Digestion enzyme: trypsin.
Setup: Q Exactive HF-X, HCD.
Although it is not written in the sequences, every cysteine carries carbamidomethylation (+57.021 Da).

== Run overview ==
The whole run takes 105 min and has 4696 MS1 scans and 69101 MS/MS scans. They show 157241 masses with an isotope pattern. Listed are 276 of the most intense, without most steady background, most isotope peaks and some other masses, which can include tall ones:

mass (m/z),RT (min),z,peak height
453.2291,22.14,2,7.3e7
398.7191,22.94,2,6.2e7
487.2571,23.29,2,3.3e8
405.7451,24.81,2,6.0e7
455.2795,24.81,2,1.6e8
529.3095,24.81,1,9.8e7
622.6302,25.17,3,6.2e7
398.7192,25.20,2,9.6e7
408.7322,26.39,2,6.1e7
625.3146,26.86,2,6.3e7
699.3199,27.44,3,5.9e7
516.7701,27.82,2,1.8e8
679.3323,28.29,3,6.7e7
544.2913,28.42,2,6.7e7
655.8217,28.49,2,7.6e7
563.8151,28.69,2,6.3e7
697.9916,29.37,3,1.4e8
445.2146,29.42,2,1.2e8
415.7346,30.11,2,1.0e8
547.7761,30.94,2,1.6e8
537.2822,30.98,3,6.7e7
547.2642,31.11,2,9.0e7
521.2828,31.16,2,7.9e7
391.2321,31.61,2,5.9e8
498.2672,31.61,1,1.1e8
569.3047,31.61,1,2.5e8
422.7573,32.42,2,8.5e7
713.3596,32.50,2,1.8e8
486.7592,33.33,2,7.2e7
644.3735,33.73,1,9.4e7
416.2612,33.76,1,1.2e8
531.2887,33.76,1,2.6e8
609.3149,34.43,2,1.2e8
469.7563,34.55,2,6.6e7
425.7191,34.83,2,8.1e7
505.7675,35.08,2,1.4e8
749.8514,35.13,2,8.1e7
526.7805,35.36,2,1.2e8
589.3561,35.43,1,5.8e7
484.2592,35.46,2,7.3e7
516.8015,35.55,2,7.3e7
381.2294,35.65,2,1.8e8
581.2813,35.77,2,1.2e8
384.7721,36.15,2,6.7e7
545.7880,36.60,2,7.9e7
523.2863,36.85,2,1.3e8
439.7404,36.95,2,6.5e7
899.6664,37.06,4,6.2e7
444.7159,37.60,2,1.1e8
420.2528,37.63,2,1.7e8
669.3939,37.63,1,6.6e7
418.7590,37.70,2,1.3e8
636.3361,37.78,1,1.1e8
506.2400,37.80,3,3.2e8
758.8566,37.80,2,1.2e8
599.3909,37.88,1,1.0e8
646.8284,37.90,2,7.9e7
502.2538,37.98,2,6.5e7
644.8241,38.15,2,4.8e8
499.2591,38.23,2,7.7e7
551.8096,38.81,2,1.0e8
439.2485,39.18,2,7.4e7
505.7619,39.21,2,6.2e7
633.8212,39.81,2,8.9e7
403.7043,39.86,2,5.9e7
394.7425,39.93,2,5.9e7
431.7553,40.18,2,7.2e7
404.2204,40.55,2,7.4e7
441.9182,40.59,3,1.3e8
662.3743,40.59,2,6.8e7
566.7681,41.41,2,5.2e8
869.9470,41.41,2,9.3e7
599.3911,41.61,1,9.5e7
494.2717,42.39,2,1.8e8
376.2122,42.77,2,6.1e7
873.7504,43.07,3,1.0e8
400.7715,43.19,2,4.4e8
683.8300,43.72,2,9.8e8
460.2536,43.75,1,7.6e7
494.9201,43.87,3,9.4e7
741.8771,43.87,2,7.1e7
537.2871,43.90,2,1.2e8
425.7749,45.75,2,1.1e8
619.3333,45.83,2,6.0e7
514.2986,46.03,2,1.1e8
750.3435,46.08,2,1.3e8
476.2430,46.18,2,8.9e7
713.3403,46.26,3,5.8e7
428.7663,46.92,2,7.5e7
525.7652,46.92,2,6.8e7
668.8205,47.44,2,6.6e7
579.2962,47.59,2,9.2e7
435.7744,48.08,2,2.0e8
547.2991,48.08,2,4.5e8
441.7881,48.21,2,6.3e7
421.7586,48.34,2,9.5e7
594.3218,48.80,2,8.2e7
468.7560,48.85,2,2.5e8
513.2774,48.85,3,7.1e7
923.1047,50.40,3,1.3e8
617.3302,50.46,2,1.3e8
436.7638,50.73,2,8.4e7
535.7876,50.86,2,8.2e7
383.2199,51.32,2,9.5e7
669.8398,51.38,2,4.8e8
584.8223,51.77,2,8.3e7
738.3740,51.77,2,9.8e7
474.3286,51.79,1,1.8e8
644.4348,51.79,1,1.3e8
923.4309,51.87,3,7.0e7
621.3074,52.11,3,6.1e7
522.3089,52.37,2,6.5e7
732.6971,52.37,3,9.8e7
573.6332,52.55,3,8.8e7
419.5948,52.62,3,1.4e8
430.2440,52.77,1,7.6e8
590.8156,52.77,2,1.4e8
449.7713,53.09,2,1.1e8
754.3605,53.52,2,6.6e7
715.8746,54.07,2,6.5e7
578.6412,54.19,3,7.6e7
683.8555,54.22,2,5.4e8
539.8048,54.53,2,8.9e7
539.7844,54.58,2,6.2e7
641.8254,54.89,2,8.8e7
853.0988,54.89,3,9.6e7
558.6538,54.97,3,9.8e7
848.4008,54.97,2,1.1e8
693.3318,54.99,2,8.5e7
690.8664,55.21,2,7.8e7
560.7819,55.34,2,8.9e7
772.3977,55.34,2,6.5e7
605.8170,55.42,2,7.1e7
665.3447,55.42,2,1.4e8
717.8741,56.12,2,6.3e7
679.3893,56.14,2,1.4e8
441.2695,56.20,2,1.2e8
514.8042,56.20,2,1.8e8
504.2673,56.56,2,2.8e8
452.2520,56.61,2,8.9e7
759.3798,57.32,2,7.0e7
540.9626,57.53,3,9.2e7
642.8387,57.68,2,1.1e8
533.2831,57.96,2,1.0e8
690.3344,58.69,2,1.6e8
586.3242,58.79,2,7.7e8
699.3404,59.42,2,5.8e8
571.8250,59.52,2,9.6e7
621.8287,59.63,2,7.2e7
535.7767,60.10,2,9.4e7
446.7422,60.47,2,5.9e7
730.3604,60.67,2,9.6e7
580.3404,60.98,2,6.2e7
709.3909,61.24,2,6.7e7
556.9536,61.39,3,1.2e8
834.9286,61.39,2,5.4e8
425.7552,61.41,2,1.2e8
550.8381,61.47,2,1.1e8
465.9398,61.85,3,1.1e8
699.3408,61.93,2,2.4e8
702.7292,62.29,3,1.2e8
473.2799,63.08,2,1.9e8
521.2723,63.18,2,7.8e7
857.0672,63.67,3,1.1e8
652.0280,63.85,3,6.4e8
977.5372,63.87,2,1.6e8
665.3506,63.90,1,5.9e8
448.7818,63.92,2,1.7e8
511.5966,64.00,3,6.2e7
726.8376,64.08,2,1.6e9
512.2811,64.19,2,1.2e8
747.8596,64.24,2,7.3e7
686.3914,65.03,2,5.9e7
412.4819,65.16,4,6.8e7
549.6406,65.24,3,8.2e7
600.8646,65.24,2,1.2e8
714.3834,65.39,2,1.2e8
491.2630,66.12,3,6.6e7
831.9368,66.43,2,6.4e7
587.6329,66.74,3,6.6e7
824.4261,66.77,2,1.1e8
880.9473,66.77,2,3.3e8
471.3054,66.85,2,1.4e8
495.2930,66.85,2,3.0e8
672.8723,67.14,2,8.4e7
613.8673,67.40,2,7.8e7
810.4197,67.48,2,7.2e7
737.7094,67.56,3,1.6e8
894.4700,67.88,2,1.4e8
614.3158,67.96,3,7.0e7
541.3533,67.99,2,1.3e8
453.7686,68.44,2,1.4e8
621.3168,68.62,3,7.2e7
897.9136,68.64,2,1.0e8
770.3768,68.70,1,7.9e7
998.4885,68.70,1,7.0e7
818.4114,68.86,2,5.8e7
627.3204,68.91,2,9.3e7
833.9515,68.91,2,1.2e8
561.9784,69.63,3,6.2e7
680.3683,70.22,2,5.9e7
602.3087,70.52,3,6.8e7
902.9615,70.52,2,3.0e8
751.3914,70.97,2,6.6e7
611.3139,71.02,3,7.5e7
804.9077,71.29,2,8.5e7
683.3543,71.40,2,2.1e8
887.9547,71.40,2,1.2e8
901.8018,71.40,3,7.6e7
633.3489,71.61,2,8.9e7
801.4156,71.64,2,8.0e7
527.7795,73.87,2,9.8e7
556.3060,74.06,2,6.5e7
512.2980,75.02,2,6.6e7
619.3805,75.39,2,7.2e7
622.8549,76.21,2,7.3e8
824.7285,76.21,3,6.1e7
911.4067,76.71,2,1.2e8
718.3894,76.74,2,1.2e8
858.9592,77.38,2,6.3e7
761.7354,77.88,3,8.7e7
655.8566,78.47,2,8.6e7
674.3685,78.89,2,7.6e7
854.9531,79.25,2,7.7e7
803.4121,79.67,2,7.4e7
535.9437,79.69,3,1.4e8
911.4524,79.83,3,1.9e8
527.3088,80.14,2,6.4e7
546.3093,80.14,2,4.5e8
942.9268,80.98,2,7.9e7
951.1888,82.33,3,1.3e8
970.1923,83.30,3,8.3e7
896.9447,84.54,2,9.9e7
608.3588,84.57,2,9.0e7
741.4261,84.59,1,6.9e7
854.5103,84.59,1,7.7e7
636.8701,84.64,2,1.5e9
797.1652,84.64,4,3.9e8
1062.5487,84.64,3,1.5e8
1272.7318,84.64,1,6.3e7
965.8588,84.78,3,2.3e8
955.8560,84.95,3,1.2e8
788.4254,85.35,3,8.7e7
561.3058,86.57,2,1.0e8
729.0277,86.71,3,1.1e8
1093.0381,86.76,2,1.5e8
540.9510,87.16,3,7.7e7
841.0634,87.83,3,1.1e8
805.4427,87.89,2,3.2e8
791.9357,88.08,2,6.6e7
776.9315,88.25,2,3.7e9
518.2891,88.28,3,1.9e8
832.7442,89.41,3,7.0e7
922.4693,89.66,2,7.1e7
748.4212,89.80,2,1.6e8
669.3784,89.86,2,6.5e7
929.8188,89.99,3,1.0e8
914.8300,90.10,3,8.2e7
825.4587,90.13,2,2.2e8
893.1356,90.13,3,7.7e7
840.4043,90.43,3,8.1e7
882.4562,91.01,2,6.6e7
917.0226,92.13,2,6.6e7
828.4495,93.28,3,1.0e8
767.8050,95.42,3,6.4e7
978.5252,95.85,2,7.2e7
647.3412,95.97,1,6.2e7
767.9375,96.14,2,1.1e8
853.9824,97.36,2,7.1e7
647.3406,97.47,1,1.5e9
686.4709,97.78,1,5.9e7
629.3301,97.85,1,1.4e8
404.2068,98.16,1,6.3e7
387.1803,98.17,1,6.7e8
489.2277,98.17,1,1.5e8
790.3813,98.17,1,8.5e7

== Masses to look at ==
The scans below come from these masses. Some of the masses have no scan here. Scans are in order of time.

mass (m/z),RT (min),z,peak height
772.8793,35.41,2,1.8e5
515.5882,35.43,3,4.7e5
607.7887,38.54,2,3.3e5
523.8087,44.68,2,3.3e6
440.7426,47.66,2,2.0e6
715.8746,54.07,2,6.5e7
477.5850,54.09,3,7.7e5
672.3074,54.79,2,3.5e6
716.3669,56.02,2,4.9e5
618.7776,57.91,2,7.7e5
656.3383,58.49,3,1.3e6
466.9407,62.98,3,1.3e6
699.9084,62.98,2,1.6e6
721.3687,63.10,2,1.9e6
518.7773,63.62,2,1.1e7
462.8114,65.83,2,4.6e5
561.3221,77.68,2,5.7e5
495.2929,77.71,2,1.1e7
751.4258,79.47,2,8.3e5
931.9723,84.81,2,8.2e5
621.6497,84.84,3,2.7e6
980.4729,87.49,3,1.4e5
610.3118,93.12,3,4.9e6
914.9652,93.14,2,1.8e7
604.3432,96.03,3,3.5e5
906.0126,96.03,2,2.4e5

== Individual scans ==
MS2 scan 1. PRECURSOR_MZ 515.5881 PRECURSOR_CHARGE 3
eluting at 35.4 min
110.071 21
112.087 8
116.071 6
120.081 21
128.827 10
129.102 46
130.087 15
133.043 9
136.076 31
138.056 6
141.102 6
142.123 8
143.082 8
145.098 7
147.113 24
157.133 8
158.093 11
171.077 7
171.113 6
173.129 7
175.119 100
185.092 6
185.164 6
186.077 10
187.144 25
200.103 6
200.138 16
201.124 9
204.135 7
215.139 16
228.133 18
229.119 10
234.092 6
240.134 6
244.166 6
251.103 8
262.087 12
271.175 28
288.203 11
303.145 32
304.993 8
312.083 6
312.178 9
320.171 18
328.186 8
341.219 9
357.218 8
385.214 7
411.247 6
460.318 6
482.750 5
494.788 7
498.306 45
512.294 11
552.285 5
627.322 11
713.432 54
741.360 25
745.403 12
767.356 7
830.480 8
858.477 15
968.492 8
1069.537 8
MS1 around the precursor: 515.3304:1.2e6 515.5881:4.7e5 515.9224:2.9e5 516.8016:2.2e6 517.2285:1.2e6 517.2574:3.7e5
Peptide: ITCTTNINDTVHR (prob. 99%)
Peak labels: 110.071 -> imm. H | 112.087 -> imm. R-NH3 | 133.043 -> imm. C(cam) | 158.093 -> y1-NH3 | 175.119 -> y1 | 187.144 -> a2 | 215.139 -> b2 | 312.178 -> y2 | 411.247 -> y3 | 512.294 -> y4 | 627.322 -> y5 | 741.360 -> y6 | 968.492 -> y8 | 1069.537 -> y9

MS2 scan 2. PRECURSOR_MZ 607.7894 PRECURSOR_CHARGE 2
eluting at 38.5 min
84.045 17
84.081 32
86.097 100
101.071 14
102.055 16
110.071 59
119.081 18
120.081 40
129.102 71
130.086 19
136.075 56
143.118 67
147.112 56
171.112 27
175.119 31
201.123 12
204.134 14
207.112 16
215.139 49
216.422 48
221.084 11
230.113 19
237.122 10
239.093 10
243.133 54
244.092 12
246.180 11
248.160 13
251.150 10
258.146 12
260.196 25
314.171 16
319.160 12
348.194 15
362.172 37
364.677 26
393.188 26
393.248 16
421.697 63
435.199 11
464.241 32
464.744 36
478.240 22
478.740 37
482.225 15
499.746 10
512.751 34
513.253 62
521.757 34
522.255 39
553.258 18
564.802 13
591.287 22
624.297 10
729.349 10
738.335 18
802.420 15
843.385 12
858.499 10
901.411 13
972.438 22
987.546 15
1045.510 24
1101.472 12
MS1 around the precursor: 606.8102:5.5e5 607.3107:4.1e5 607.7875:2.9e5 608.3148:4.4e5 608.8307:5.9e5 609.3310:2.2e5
Peptide: LEAYNAAYDGK (prob. 99%)
Peak labels: 84.045 -> imm. E-H2O | 84.081 -> imm. K-NH3 | 86.097 -> imm. L/I | 102.055 -> imm. E | 129.102 -> y1-H2O | 130.086 -> y1-NH3 | 136.075 -> imm. Y | 147.112 -> y1 | 204.134 -> y2 | 215.139 -> a2 | 243.133 -> b2 | 314.171 -> b3 | 319.160 -> y3 | 482.225 -> y4 | 553.258 -> y5 | 624.297 -> y6 | 738.335 -> y7 | 901.411 -> y8 | 972.438 -> y9 | 1101.472 -> y10

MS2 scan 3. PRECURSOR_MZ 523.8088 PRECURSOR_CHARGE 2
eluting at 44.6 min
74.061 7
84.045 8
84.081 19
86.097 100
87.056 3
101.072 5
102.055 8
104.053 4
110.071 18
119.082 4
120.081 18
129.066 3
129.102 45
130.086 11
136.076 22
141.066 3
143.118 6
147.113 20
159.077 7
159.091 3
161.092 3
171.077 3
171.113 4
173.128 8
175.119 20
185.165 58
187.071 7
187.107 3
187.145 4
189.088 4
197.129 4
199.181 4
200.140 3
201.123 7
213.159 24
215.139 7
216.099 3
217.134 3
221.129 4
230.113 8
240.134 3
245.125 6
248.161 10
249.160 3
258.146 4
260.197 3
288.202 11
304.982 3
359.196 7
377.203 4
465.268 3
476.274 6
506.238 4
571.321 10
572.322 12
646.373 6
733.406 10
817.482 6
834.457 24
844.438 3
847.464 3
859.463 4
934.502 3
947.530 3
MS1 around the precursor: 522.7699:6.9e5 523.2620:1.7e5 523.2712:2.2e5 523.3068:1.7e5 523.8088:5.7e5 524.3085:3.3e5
Peptide: VLTSGIVETK (prob. 99%)
Peak labels: 74.061 -> imm. T | 84.045 -> imm. E-H2O | 84.081 -> imm. K-NH3 | 86.097 -> imm. L/I | 102.055 -> imm. E | 129.102 -> y1-H2O | 130.086 -> y1-NH3 | 143.118 -> GI-CO internal | 147.113 -> y1 | 161.092 -> TS-CO internal | 171.077 -> TS-H2O internal | 171.113 -> GI internal | 185.165 -> a2 | 187.145 -> LT-CO internal | 189.088 -> TS internal | 197.129 -> LT-H2O internal | 213.159 -> b2 | 215.139 -> LT internal | 240.134 -> SGI-H2O internal | 248.161 -> y2 | 258.146 -> SGI internal | 359.196 -> y3-H2O | 377.203 -> y3 | 465.268 -> y9-H2O++ | 476.274 -> y4 | 572.322 -> y5-NH3 | 646.373 -> y6 | 733.406 -> y7 | 834.457 -> y8 | 947.530 -> y9

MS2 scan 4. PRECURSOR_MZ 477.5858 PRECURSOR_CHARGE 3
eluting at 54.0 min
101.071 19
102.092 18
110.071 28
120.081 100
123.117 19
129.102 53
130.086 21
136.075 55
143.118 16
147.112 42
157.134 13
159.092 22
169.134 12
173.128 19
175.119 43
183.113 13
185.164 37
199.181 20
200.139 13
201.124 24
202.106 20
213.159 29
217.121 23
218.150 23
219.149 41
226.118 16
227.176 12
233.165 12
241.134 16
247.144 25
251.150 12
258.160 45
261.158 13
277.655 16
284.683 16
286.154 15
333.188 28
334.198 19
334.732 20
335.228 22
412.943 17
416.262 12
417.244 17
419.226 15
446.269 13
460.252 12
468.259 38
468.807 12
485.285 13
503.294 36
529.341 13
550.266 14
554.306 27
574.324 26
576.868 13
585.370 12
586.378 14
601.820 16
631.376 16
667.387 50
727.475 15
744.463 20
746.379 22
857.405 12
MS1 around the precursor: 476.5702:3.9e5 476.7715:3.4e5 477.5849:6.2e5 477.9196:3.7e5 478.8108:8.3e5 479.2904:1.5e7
Peptide: FVVGGPQGDAGLTGR (prob. 99%)
Peak labels: 101.071 -> imm. Q | 120.081 -> imm. F | 175.119 -> y1 | 219.149 -> a2 | 247.144 -> b2 | 333.188 -> y3 | 446.269 -> y4 | 460.252 -> b5 | 485.285 -> y5-H2O | 503.294 -> y5 | 574.324 -> y6 | 746.379 -> y8 | 857.405 -> b9

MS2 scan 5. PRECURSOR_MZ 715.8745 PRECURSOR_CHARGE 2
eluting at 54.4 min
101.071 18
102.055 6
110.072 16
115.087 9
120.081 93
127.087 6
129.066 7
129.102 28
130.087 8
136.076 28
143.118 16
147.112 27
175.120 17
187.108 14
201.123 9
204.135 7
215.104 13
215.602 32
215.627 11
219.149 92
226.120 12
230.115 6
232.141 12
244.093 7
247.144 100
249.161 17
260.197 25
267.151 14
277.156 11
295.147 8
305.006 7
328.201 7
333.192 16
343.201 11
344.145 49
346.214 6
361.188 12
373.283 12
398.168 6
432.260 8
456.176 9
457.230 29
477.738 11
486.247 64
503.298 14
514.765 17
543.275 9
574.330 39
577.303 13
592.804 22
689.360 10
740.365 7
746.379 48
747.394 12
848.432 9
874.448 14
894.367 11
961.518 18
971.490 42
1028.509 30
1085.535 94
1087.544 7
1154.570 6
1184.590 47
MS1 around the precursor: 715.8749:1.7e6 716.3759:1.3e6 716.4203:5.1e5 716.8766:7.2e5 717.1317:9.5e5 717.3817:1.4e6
Same neutral mass as scan 4, at another charge and at about the same time. Recurring here: that scan's b2, y1, y3, y5, y6 and y8.
Peptide: FVVGGPQGDAGLTGR (prob. 99%)
Peak labels: 101.071 -> imm. Q | 120.081 -> imm. F | 129.066 -> AG internal | 175.120 -> y1 | 219.149 -> a2 | 226.120 -> PQ internal | 232.141 -> y2 | 244.093 -> GDA internal | 247.144 -> b2 | 328.201 -> b3-H2O | 333.192 -> y3 | 343.201 -> AGLT internal | 346.214 -> b3 | 398.168 -> PQGD internal | 477.738 -> y10-NH3++ | 486.247 -> y10++ | 503.298 -> y5 | 514.765 -> y11++ | 543.275 -> y12++ | 574.330 -> y6 | 592.804 -> y13++ | 689.360 -> y7 | 746.379 -> y8 | 874.448 -> y9 | 971.490 -> y10 | 1028.509 -> y11 | 1085.535 -> y12 | 1184.590 -> y13

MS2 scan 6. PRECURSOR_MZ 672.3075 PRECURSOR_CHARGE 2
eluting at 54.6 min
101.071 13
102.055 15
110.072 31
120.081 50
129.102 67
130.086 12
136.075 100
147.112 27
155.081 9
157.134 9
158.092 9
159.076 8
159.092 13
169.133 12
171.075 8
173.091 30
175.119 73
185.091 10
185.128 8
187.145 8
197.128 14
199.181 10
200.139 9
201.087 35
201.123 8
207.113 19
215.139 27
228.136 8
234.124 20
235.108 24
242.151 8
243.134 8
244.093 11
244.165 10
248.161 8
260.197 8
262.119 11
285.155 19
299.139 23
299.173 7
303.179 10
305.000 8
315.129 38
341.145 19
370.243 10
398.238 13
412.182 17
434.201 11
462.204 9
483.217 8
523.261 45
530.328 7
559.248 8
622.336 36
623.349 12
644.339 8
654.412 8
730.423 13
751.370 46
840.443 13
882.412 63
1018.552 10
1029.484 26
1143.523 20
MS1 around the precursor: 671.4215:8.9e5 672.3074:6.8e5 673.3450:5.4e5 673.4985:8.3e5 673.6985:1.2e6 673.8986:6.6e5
Peptide: AENFMEVGYQR (prob. 99%)
Peak labels: 101.071 -> imm. Q | 102.055 -> imm. E | 120.081 -> imm. F | 136.075 -> imm. Y | 158.092 -> y1-NH3 | 173.091 -> a2 | 175.119 -> y1 | 201.087 -> b2 | 234.124 -> NF-CO internal | 244.093 -> EN internal | 262.119 -> NF internal | 303.179 -> y2 | 315.129 -> b3 | 434.201 -> a4 | 462.204 -> b4 | 523.261 -> y4 | 622.336 -> y5 | 751.370 -> y6 | 882.412 -> y7 | 1029.484 -> y8 | 1143.523 -> y9

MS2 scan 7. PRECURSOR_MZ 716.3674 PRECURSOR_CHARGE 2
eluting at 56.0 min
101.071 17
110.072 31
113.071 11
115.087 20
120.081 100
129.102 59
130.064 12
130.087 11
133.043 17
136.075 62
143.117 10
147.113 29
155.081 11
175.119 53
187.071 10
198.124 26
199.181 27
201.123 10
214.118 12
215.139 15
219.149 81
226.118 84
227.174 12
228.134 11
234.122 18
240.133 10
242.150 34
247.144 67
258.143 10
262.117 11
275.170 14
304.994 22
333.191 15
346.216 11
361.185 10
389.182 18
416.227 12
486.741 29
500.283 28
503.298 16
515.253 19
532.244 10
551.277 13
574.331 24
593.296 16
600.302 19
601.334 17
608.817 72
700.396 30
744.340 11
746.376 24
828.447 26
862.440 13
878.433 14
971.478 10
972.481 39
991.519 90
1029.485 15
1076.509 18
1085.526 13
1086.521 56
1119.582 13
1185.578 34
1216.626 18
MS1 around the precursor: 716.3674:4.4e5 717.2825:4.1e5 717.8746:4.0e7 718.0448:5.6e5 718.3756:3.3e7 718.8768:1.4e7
Compared with scan 4, this peptide measures about 0.98 Da heavier. Shared peaks include that scan's b2, y1, y3, y5, y6 and y8.
Peptide: FVVGGPQ[+0.9840]GDAGLTGR (prob. 98%)
Peak labels: 120.081 -> imm. F | 175.119 -> y1 | 214.118 -> VGG internal | 219.149 -> a2 | 242.150 -> AGL internal | 247.144 -> b2 | 333.191 -> y3 | 346.216 -> b3 | 486.741 -> y10++ | 503.298 -> y5 | 515.253 -> y11++ | 574.331 -> y6 | 593.296 -> y13++ | 746.376 -> y8 | 972.481 -> y10 | 1029.485 -> y11 | 1086.521 -> y12 | 1185.578 -> y13

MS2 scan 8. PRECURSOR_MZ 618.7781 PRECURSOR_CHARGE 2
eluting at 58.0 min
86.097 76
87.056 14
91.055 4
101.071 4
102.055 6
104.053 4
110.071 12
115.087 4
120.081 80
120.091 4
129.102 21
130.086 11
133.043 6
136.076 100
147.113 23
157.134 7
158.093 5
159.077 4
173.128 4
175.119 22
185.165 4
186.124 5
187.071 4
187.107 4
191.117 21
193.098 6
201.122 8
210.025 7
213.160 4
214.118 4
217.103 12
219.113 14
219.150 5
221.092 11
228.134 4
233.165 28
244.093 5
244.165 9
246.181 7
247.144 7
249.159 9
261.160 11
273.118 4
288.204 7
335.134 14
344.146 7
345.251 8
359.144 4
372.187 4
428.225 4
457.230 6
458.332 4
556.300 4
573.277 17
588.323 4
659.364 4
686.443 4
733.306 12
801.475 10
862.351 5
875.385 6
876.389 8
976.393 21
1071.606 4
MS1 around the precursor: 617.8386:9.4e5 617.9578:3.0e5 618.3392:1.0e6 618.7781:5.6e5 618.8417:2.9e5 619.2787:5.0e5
Peptide: FLNECPWDR (prob. 99%)
Peak labels: 86.097 -> imm. L/I | 87.056 -> imm. N | 102.055 -> imm. E | 120.081 -> imm. F | 133.043 -> imm. C(cam) | 158.093 -> y1-NH3 | 175.119 -> y1 | 233.165 -> a2 | 261.160 -> b2 | 273.118 -> y2-NH3 | 573.277 -> y4 | 733.306 -> y5 | 862.351 -> y6 | 976.393 -> y7

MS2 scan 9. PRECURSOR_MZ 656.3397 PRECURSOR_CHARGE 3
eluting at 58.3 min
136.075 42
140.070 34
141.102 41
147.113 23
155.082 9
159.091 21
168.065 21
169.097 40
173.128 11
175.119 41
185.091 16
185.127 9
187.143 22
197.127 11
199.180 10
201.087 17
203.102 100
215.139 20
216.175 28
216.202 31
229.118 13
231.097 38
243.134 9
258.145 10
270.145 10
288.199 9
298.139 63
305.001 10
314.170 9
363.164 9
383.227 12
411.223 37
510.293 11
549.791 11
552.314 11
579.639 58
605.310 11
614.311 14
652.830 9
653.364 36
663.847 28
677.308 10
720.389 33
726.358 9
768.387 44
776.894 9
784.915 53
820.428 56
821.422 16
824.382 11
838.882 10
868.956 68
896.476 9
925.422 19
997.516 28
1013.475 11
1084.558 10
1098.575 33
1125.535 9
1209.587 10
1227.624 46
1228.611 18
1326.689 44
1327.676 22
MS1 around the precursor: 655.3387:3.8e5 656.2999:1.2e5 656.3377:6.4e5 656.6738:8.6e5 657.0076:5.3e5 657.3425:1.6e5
Peptide: TEPAEIVE[+14.0157]STKDTYTIR (prob. 35%) / TEPAEIVESTK[+14.0157]DTYTIR (prob. 20%)
The site of the modification is ambiguous.
Peak labels for the first candidate: 136.075 -> imm. Y | 141.102 -> PA-CO internal | 169.097 -> PA internal | 175.119 -> y1 | 187.143 -> TI-CO internal | 197.127 -> TI-H2O internal | 201.087 -> AE internal | 203.102 -> a2 | 215.139 -> TI internal | 231.097 -> b2 | 243.134 -> EI internal | 288.199 -> y2 | 298.139 -> EPA internal | 314.170 -> AEI internal | 411.223 -> PAEI internal | 510.293 -> PAEIV internal | 552.314 -> y4 | 579.639 -> y15+++ | 605.310 -> y10-H2O++ | 614.311 -> y10++ | 653.364 -> y5 | 663.847 -> y11++ | 720.389 -> y12++ | 768.387 -> y6 | 784.915 -> y13++ | 820.428 -> y14++ | 868.956 -> y15++ | 896.476 -> y7 | 997.516 -> y8 | 1084.558 -> y9 | 1227.624 -> y10 | 1326.689 -> y11

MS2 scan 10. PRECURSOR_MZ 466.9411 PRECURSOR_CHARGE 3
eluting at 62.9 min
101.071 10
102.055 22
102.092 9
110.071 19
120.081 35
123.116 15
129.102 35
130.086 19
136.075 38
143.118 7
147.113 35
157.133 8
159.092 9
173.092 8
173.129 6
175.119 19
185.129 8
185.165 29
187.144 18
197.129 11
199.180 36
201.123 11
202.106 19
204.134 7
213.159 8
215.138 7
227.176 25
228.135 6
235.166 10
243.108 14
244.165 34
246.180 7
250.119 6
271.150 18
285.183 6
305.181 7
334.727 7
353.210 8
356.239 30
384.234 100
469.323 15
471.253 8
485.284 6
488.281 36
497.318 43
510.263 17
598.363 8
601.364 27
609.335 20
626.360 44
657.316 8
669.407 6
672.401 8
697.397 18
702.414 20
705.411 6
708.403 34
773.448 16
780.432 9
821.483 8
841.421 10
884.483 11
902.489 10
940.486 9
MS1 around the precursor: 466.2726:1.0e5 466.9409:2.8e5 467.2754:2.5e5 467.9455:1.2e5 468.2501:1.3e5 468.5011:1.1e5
Peptide: RNLIEATLNQVK (prob. 99%)
Peak labels: 101.071 -> imm. Q | 102.055 -> imm. E | 129.102 -> y1-H2O | 130.086 -> y1-NH3 | 147.113 -> y1 | 173.092 -> AT internal | 187.144 -> TL-CO internal | 197.129 -> TL-H2O internal | 199.180 -> LI-CO internal | 215.138 -> TL internal | 227.176 -> LI internal | 228.135 -> NL internal | 243.108 -> NQ internal | 246.180 -> y2 | 271.150 -> b2 | 356.239 -> a3 | 384.234 -> b3 | 469.323 -> a4 | 471.253 -> y4-NH3 | 488.281 -> y4 | 497.318 -> b4 | 598.363 -> a5 | 601.364 -> y5 | 609.335 -> b5-NH3 | 626.360 -> b5 | 669.407 -> a6 | 697.397 -> b6 | 702.414 -> y6 | 773.448 -> y7 | 780.432 -> b7-H2O | 884.483 -> y8-H2O | 902.489 -> y8

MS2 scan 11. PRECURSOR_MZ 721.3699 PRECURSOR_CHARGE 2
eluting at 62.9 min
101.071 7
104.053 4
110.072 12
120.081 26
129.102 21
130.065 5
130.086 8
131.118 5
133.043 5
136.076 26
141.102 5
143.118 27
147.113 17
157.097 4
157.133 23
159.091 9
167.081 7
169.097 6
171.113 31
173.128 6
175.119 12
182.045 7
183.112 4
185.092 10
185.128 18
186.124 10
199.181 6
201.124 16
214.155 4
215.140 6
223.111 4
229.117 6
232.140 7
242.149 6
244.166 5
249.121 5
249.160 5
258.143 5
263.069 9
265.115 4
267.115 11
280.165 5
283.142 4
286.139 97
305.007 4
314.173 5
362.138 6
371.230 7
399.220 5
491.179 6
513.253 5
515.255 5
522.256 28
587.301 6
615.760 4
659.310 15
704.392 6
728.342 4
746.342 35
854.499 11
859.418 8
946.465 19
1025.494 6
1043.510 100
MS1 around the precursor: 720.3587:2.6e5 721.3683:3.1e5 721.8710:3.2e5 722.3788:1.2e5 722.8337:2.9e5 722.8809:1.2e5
Peptide: GIN[+0.9840]LPSLSGSGPEGR (prob. 90%)
Peak labels: 143.118 -> a2 | 157.097 -> PS-CO internal | 167.081 -> PS-H2O internal | 171.113 -> b2 | 173.128 -> SL-CO internal | 175.119 -> y1 | 183.112 -> SL-H2O internal | 185.092 -> PS internal | 201.124 -> SL internal | 229.117 -> IN[+0.9840] internal | 232.140 -> y2 | 258.143 -> a3 | 286.139 -> b3 | 371.230 -> a4 | 399.220 -> b4 | 513.253 -> y11-H2O++ | 515.255 -> y5 | 522.256 -> y11++ | 659.310 -> y7 | 746.342 -> y8 | 859.418 -> y9 | 946.465 -> y10 | 1025.494 -> y11-H2O | 1043.510 -> y11

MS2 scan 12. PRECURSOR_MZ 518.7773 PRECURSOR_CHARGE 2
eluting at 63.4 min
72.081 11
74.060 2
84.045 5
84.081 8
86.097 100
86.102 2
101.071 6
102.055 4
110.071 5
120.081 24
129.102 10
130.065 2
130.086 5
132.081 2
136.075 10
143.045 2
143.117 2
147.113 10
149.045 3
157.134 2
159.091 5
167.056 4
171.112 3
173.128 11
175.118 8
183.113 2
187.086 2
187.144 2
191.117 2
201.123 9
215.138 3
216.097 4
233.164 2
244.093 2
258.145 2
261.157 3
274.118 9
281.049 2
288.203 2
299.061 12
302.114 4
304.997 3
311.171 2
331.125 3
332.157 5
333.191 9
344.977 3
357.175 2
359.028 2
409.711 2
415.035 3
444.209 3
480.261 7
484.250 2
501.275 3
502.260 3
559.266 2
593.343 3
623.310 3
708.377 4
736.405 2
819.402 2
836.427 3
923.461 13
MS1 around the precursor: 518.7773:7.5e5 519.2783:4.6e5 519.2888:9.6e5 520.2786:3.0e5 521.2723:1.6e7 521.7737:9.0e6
Peptide: ISQDIFWK (prob. 99%)
Peak labels: 84.045 -> imm. Q-NH3 | 84.081 -> imm. K-NH3 | 86.097 -> imm. L/I | 101.071 -> imm. Q | 120.081 -> imm. F | 129.102 -> y1-H2O | 130.086 -> y1-NH3 | 147.113 -> y1 | 159.091 -> imm. W | 173.128 -> a2 | 183.113 -> b2-H2O | 201.123 -> b2 | 216.097 -> SQ internal | 244.093 -> QD internal | 311.171 -> b3-H2O | 331.125 -> SQD internal | 333.191 -> y2 | 357.175 -> QDI internal | 409.711 -> y6-H2O++ | 444.209 -> b4 | 480.261 -> y3 | 593.343 -> y4 | 708.377 -> y5 | 819.402 -> y6-NH3 | 836.427 -> y6 | 923.461 -> y7

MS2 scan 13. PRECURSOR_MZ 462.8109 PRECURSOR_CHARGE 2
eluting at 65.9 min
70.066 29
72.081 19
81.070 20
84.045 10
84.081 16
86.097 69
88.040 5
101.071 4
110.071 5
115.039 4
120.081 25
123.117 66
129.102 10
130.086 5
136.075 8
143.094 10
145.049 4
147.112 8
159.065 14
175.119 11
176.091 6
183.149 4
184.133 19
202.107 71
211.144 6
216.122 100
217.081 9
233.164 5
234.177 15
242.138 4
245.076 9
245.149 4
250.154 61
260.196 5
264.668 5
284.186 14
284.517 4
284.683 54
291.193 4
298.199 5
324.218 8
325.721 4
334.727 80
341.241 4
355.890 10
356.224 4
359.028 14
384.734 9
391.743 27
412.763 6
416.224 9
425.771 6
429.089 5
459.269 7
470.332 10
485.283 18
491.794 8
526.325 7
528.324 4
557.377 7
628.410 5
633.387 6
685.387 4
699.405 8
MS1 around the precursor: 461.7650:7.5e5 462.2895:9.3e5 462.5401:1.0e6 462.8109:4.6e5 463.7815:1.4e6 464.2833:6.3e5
Peptide: no peptide assigned

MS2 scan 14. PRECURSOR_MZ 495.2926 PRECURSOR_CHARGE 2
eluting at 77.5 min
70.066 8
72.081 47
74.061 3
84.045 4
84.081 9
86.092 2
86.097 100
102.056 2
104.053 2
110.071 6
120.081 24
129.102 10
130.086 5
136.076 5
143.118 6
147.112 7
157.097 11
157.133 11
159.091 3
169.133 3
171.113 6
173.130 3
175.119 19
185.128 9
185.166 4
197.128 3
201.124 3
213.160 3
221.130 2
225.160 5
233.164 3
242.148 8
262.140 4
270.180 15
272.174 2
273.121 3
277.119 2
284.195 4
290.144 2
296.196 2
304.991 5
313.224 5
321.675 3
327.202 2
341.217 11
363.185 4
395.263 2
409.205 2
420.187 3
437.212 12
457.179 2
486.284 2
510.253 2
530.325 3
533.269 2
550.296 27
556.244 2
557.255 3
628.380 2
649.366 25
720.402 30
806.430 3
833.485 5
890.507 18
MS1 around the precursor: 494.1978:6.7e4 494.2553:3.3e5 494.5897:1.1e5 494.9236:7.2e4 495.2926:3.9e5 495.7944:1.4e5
Peptide: VGLAVLFDR (prob. 99%)
Peak labels: 72.081 -> imm. V | 86.097 -> imm. L/I | 120.081 -> imm. F | 129.102 -> a2 | 143.118 -> GL-CO internal | 157.097 -> b2 | 157.133 -> LA-CO internal | 171.113 -> GL internal | 175.119 -> y1 | 185.128 -> LA internal | 185.166 -> VL-CO internal | 213.160 -> VL internal | 242.148 -> GLA internal | 270.180 -> b3 | 273.121 -> y2-NH3 | 284.195 -> LAV internal | 290.144 -> y2 | 313.224 -> a4 | 341.217 -> b4 | 420.187 -> y3-NH3 | 437.212 -> y3 | 486.284 -> prec-H2O++ | 533.269 -> y4-NH3 | 550.296 -> y4 | 649.366 -> y5 | 720.402 -> y6 | 833.485 -> y7 | 890.507 -> y8

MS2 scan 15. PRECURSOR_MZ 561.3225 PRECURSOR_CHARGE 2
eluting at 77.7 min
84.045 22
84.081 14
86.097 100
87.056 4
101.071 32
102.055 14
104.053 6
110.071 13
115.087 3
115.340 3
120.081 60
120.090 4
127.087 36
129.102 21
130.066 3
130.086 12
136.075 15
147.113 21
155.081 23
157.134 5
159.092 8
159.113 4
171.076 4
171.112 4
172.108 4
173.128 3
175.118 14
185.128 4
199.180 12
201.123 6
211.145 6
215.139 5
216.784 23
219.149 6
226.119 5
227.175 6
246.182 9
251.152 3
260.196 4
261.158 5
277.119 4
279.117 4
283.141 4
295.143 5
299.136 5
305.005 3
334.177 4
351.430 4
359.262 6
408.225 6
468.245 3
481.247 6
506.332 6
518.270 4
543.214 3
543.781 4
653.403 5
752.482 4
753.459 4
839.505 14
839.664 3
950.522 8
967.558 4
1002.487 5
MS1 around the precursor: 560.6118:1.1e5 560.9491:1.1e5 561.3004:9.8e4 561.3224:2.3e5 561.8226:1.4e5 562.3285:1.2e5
Peptide: GPQSVFFLVK (prob. 99%)
Peak labels: 84.045 -> imm. Q-NH3 | 84.081 -> imm. K-NH3 | 86.097 -> imm. L/I | 101.071 -> imm. Q | 120.081 -> imm. F | 127.087 -> a2 | 129.102 -> y1-H2O | 130.086 -> y1-NH3 | 147.113 -> y1 | 155.081 -> b2 | 226.119 -> PQ internal | 246.182 -> y2 | 261.158 -> FL internal | 283.141 -> b3 | 295.143 -> FF internal | 334.177 -> SVF internal | 359.262 -> y3 | 408.225 -> FFL internal | 481.247 -> SVFF internal | 506.332 -> y4 | 653.403 -> y5 | 752.482 -> y6 | 839.505 -> y7 | 950.522 -> y8-NH3 | 967.558 -> y8

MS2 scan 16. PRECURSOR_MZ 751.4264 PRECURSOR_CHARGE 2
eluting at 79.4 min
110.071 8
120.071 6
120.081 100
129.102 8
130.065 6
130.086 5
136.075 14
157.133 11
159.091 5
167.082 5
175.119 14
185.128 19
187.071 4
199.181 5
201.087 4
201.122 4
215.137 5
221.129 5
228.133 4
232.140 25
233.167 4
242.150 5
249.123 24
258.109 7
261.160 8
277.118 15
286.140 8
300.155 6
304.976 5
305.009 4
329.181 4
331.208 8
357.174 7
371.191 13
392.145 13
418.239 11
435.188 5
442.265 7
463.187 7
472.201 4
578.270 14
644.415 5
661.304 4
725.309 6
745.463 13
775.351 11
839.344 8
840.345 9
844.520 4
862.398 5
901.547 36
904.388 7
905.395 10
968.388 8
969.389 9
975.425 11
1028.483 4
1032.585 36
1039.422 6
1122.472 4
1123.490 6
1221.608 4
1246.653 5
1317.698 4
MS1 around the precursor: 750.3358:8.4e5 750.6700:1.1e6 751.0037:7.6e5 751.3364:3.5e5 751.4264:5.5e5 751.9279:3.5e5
Peptide: LAADVMGVTTVIVGR (prob. 99%)
Peak labels: 157.133 -> a2 | 175.119 -> y1 | 185.128 -> b2 | 232.140 -> y2 | 258.109 -> AAD internal | 286.140 -> ADV internal | 331.208 -> y3 | 357.174 -> AADV internal | 371.191 -> b4 | 442.265 -> y9-H2O++ | 644.415 -> y6 | 745.463 -> y7 | 844.520 -> y8 | 901.547 -> y9 | 1032.585 -> y10

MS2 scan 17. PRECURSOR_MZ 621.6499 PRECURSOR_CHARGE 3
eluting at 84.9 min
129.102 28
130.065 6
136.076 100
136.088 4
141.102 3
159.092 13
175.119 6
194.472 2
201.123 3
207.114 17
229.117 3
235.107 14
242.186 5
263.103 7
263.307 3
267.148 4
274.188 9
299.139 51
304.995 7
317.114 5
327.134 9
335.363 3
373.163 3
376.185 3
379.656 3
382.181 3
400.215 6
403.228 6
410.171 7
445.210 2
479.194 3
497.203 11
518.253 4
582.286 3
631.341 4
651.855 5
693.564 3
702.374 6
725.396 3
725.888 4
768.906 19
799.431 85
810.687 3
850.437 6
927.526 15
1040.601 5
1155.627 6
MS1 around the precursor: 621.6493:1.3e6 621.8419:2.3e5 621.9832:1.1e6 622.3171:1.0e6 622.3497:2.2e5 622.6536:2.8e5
Peptide: unidentified

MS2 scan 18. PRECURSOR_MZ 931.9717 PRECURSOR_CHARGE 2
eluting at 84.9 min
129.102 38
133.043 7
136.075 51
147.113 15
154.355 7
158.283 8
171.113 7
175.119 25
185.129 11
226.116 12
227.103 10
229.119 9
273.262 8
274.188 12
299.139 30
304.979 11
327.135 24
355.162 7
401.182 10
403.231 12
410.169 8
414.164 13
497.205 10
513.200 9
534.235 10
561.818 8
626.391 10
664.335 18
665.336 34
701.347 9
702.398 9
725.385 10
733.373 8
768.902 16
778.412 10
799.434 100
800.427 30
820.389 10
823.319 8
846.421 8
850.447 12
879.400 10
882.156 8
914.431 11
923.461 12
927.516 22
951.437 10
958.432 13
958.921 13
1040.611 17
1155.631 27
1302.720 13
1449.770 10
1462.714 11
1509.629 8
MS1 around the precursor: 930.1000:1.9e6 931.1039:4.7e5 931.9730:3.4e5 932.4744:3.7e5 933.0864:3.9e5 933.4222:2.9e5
Peptide: unknown

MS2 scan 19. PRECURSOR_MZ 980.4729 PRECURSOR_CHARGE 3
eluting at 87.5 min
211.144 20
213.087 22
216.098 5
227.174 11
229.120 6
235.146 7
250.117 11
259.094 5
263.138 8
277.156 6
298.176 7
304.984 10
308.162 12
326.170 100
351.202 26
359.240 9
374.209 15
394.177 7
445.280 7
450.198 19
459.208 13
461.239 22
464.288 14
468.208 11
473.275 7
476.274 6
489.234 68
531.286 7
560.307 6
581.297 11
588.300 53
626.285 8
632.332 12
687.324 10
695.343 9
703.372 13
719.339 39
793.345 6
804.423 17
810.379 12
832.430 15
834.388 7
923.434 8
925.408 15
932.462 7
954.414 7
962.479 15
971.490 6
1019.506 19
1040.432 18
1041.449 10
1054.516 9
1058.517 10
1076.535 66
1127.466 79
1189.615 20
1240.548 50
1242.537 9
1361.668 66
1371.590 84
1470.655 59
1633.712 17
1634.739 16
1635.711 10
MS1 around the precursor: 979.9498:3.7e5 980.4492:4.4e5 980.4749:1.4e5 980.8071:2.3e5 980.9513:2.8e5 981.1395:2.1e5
Peptide: TLQEVN[+0.9840]QGVEEMEYLRSQTATGDALR (prob. 50%) / TLQ[+0.9840]EVNQGVEEMEYLRSQTATGDALR (prob. 30%) / TLQEVNQ[+0.9840]GVEEMEYLRSQTATGDALR (prob. 10%)
Peak labels for the first candidate: 229.120 -> y4-NH3++ | 308.162 -> y6-NH3++ | 326.170 -> b3-NH3 | 359.240 -> y3 | 531.286 -> y5 | 588.300 -> y11++ | 632.332 -> y6 | 703.372 -> y7 | 804.423 -> y8 | 932.462 -> y9 | 1019.506 -> y10 | 1054.516 -> y19-H2O++ | 1470.655 -> b13-H2O | 1633.712 -> b14-H2O

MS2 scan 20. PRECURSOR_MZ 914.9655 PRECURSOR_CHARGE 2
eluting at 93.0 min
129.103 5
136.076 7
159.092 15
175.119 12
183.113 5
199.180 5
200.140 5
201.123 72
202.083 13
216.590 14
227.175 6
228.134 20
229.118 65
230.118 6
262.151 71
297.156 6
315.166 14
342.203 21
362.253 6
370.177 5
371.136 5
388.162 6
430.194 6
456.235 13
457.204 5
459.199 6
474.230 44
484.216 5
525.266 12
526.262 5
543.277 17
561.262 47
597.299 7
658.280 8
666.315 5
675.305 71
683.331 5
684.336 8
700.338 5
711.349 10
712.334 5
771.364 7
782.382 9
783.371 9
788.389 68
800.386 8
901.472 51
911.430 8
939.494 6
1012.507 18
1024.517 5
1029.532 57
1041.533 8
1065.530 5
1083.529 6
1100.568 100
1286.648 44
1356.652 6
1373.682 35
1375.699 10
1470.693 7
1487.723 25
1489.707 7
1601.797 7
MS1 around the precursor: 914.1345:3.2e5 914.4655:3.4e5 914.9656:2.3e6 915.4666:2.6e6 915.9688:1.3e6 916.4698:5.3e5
Peptide: DILNSWAQLLNSPDSR (prob. 99%)
Peak labels: 159.092 -> imm. W | 175.119 -> y1 | 199.180 -> IL-CO internal | 200.140 -> LN-CO internal | 201.123 -> a2 | 202.083 -> NS internal | 227.175 -> IL internal | 228.134 -> LN internal | 229.118 -> b2 | 262.151 -> y2 | 297.156 -> LNS-H2O internal | 315.166 -> LNS internal | 342.203 -> b3 | 388.162 -> NSW internal | 457.204 -> y4-NH3 | 459.199 -> NSWA internal | 474.230 -> y4 | 525.266 -> b5-H2O | 543.277 -> b5 | 561.262 -> y5 | 658.280 -> y6-NH3 | 675.305 -> y6 | 711.349 -> b6-H2O | 712.334 -> b6-NH3 | 771.364 -> y7-NH3 | 782.382 -> b7-H2O | 783.371 -> b7-NH3 | 788.389 -> y7 | 800.386 -> b7 | 901.472 -> y8 | 911.430 -> b8-NH3 | 1012.507 -> y9-NH3 | 1024.517 -> b9-NH3 | 1029.532 -> y9 | 1041.533 -> b9 | 1100.568 -> y10 | 1286.648 -> y11 | 1356.652 -> y12-NH3 | 1373.682 -> y12 | 1470.693 -> y13-NH3 | 1487.723 -> y13

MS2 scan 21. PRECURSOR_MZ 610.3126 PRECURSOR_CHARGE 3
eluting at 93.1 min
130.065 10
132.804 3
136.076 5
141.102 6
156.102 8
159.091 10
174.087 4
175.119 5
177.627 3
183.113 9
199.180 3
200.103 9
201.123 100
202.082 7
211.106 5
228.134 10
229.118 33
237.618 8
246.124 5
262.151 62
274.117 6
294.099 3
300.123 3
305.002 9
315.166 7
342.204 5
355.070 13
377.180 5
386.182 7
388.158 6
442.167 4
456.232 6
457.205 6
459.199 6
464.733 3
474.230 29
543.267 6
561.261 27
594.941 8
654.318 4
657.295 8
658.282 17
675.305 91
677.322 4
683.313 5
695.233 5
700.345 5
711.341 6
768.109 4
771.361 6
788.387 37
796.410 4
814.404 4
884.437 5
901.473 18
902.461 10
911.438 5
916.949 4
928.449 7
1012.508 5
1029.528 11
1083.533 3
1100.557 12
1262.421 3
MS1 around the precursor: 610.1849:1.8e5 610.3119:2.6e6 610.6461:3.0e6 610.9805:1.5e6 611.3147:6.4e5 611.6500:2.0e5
Same neutral mass as scan 20, at another charge and at about the same time. The peaks in common include scan 20's y2, y4, y5, y6, y7, y8, y9 and y10.
Peptide: DILNSWAQLLNSPDSR (prob. 99%)
Peak labels: 159.091 -> imm. W | 174.087 -> NS-CO internal | 175.119 -> y1 | 200.103 -> AQ internal | 201.123 -> a2 | 202.082 -> NS internal | 211.106 -> b2-H2O | 228.134 -> LN internal | 229.118 -> b2 | 237.618 -> y4++ | 246.124 -> SW-CO internal | 262.151 -> y2 | 274.117 -> SW internal | 315.166 -> LNS internal | 342.204 -> b3 | 377.180 -> y3 | 386.182 -> y7-NH3++ | 388.158 -> NSW internal | 457.205 -> y4-NH3 | 459.199 -> NSWA internal | 474.230 -> y4 | 561.261 -> y5 | 657.295 -> y6-H2O | 658.282 -> y6-NH3 | 675.305 -> y6 | 711.341 -> b6-H2O | 771.361 -> y7-NH3 | 788.387 -> y7 | 884.437 -> y8-NH3 | 901.473 -> y8 | 928.449 -> b8 | 1012.508 -> y9-NH3 | 1029.528 -> y9 | 1083.533 -> y10-NH3 | 1100.557 -> y10

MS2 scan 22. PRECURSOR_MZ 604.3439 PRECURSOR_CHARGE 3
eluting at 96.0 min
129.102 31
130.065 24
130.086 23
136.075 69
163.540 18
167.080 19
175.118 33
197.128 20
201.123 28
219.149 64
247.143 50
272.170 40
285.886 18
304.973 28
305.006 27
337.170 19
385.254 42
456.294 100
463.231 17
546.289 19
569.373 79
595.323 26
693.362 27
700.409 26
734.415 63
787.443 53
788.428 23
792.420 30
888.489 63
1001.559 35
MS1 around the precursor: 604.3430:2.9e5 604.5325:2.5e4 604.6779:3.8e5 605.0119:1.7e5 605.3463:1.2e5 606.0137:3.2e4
Peptide: VFVTYTVLTSMIALPR (prob. 99%)
Peak labels: 136.075 -> imm. Y | 175.118 -> y1 | 201.123 -> VT internal | 219.149 -> a2 | 247.143 -> b2 | 272.170 -> y2 | 385.254 -> y3 | 456.294 -> y4 | 569.373 -> y5 | 693.362 -> b6-H2O | 700.409 -> y6 | 787.443 -> y7 | 792.420 -> b7-H2O | 888.489 -> y8

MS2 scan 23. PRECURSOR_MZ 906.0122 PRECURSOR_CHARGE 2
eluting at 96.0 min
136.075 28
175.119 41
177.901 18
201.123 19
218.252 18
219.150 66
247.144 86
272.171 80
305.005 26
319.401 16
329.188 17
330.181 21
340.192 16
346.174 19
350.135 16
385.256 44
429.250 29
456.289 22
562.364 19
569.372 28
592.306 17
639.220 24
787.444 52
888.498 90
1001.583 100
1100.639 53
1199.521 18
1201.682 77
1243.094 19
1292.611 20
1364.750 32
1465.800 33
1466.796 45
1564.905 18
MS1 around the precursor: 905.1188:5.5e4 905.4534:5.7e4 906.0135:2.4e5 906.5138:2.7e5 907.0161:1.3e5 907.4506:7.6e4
The same neutral mass as scan 22, at another charge and at about the same time. Shared peaks include scan 22's b2, y1, y2, y3, y4, y5, y7 and y8.
Peptide: VFVTYTVLTSMIALPR (prob. 99%)
Peak labels: 136.075 -> imm. Y | 175.119 -> y1 | 201.123 -> VT internal | 219.150 -> a2 | 247.144 -> b2 | 272.171 -> y2 | 385.256 -> y3 | 429.250 -> b4-H2O | 456.289 -> y4 | 569.372 -> y5 | 592.306 -> b5-H2O | 787.444 -> y7 | 888.498 -> y8 | 1001.583 -> y9 | 1100.639 -> y10 | 1201.682 -> y11 | 1364.750 -> y12 | 1465.800 -> y13 | 1466.796 -> y13 13C | 1564.905 -> y14

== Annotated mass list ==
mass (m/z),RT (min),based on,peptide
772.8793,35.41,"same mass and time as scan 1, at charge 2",ITCTTNINDTVHR
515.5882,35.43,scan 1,ITCTTNINDTVHR
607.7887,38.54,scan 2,LEAYNAAYDGK
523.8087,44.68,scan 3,VLTSGIVETK
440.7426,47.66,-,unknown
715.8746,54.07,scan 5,FVVGGPQGDAGLTGR
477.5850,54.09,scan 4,FVVGGPQGDAGLTGR
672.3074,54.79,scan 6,AENFMEVGYQR
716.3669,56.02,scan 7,FVVGGPQ[+0.9840]GDAGLTGR
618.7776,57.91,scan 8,FLNECPWDR
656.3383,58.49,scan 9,TEPAEIVE[+14.0157]STKDTYTIR (only a guess)
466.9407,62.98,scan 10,RNLIEATLNQVK
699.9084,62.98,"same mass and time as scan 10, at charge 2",RNLIEATLNQVK
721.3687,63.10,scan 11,GIN[+0.9840]LPSLSGSGPEGR
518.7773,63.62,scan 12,ISQDIFWK
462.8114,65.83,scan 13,unknown
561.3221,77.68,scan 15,GPQSVFFLVK
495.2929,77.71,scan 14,VGLAVLFDR
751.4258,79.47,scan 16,LAADVMGVTTVIVGR
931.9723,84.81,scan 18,unknown
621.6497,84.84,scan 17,unknown
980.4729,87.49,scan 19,TLQEVN[+0.9840]QGVEEMEYLRSQTATGDALR (uncertain)
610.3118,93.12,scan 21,DILNSWAQLLNSPDSR
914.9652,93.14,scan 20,DILNSWAQLLNSPDSR
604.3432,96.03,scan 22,VFVTYTVLTSMIALPR
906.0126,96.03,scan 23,VFVTYTVLTSMIALPR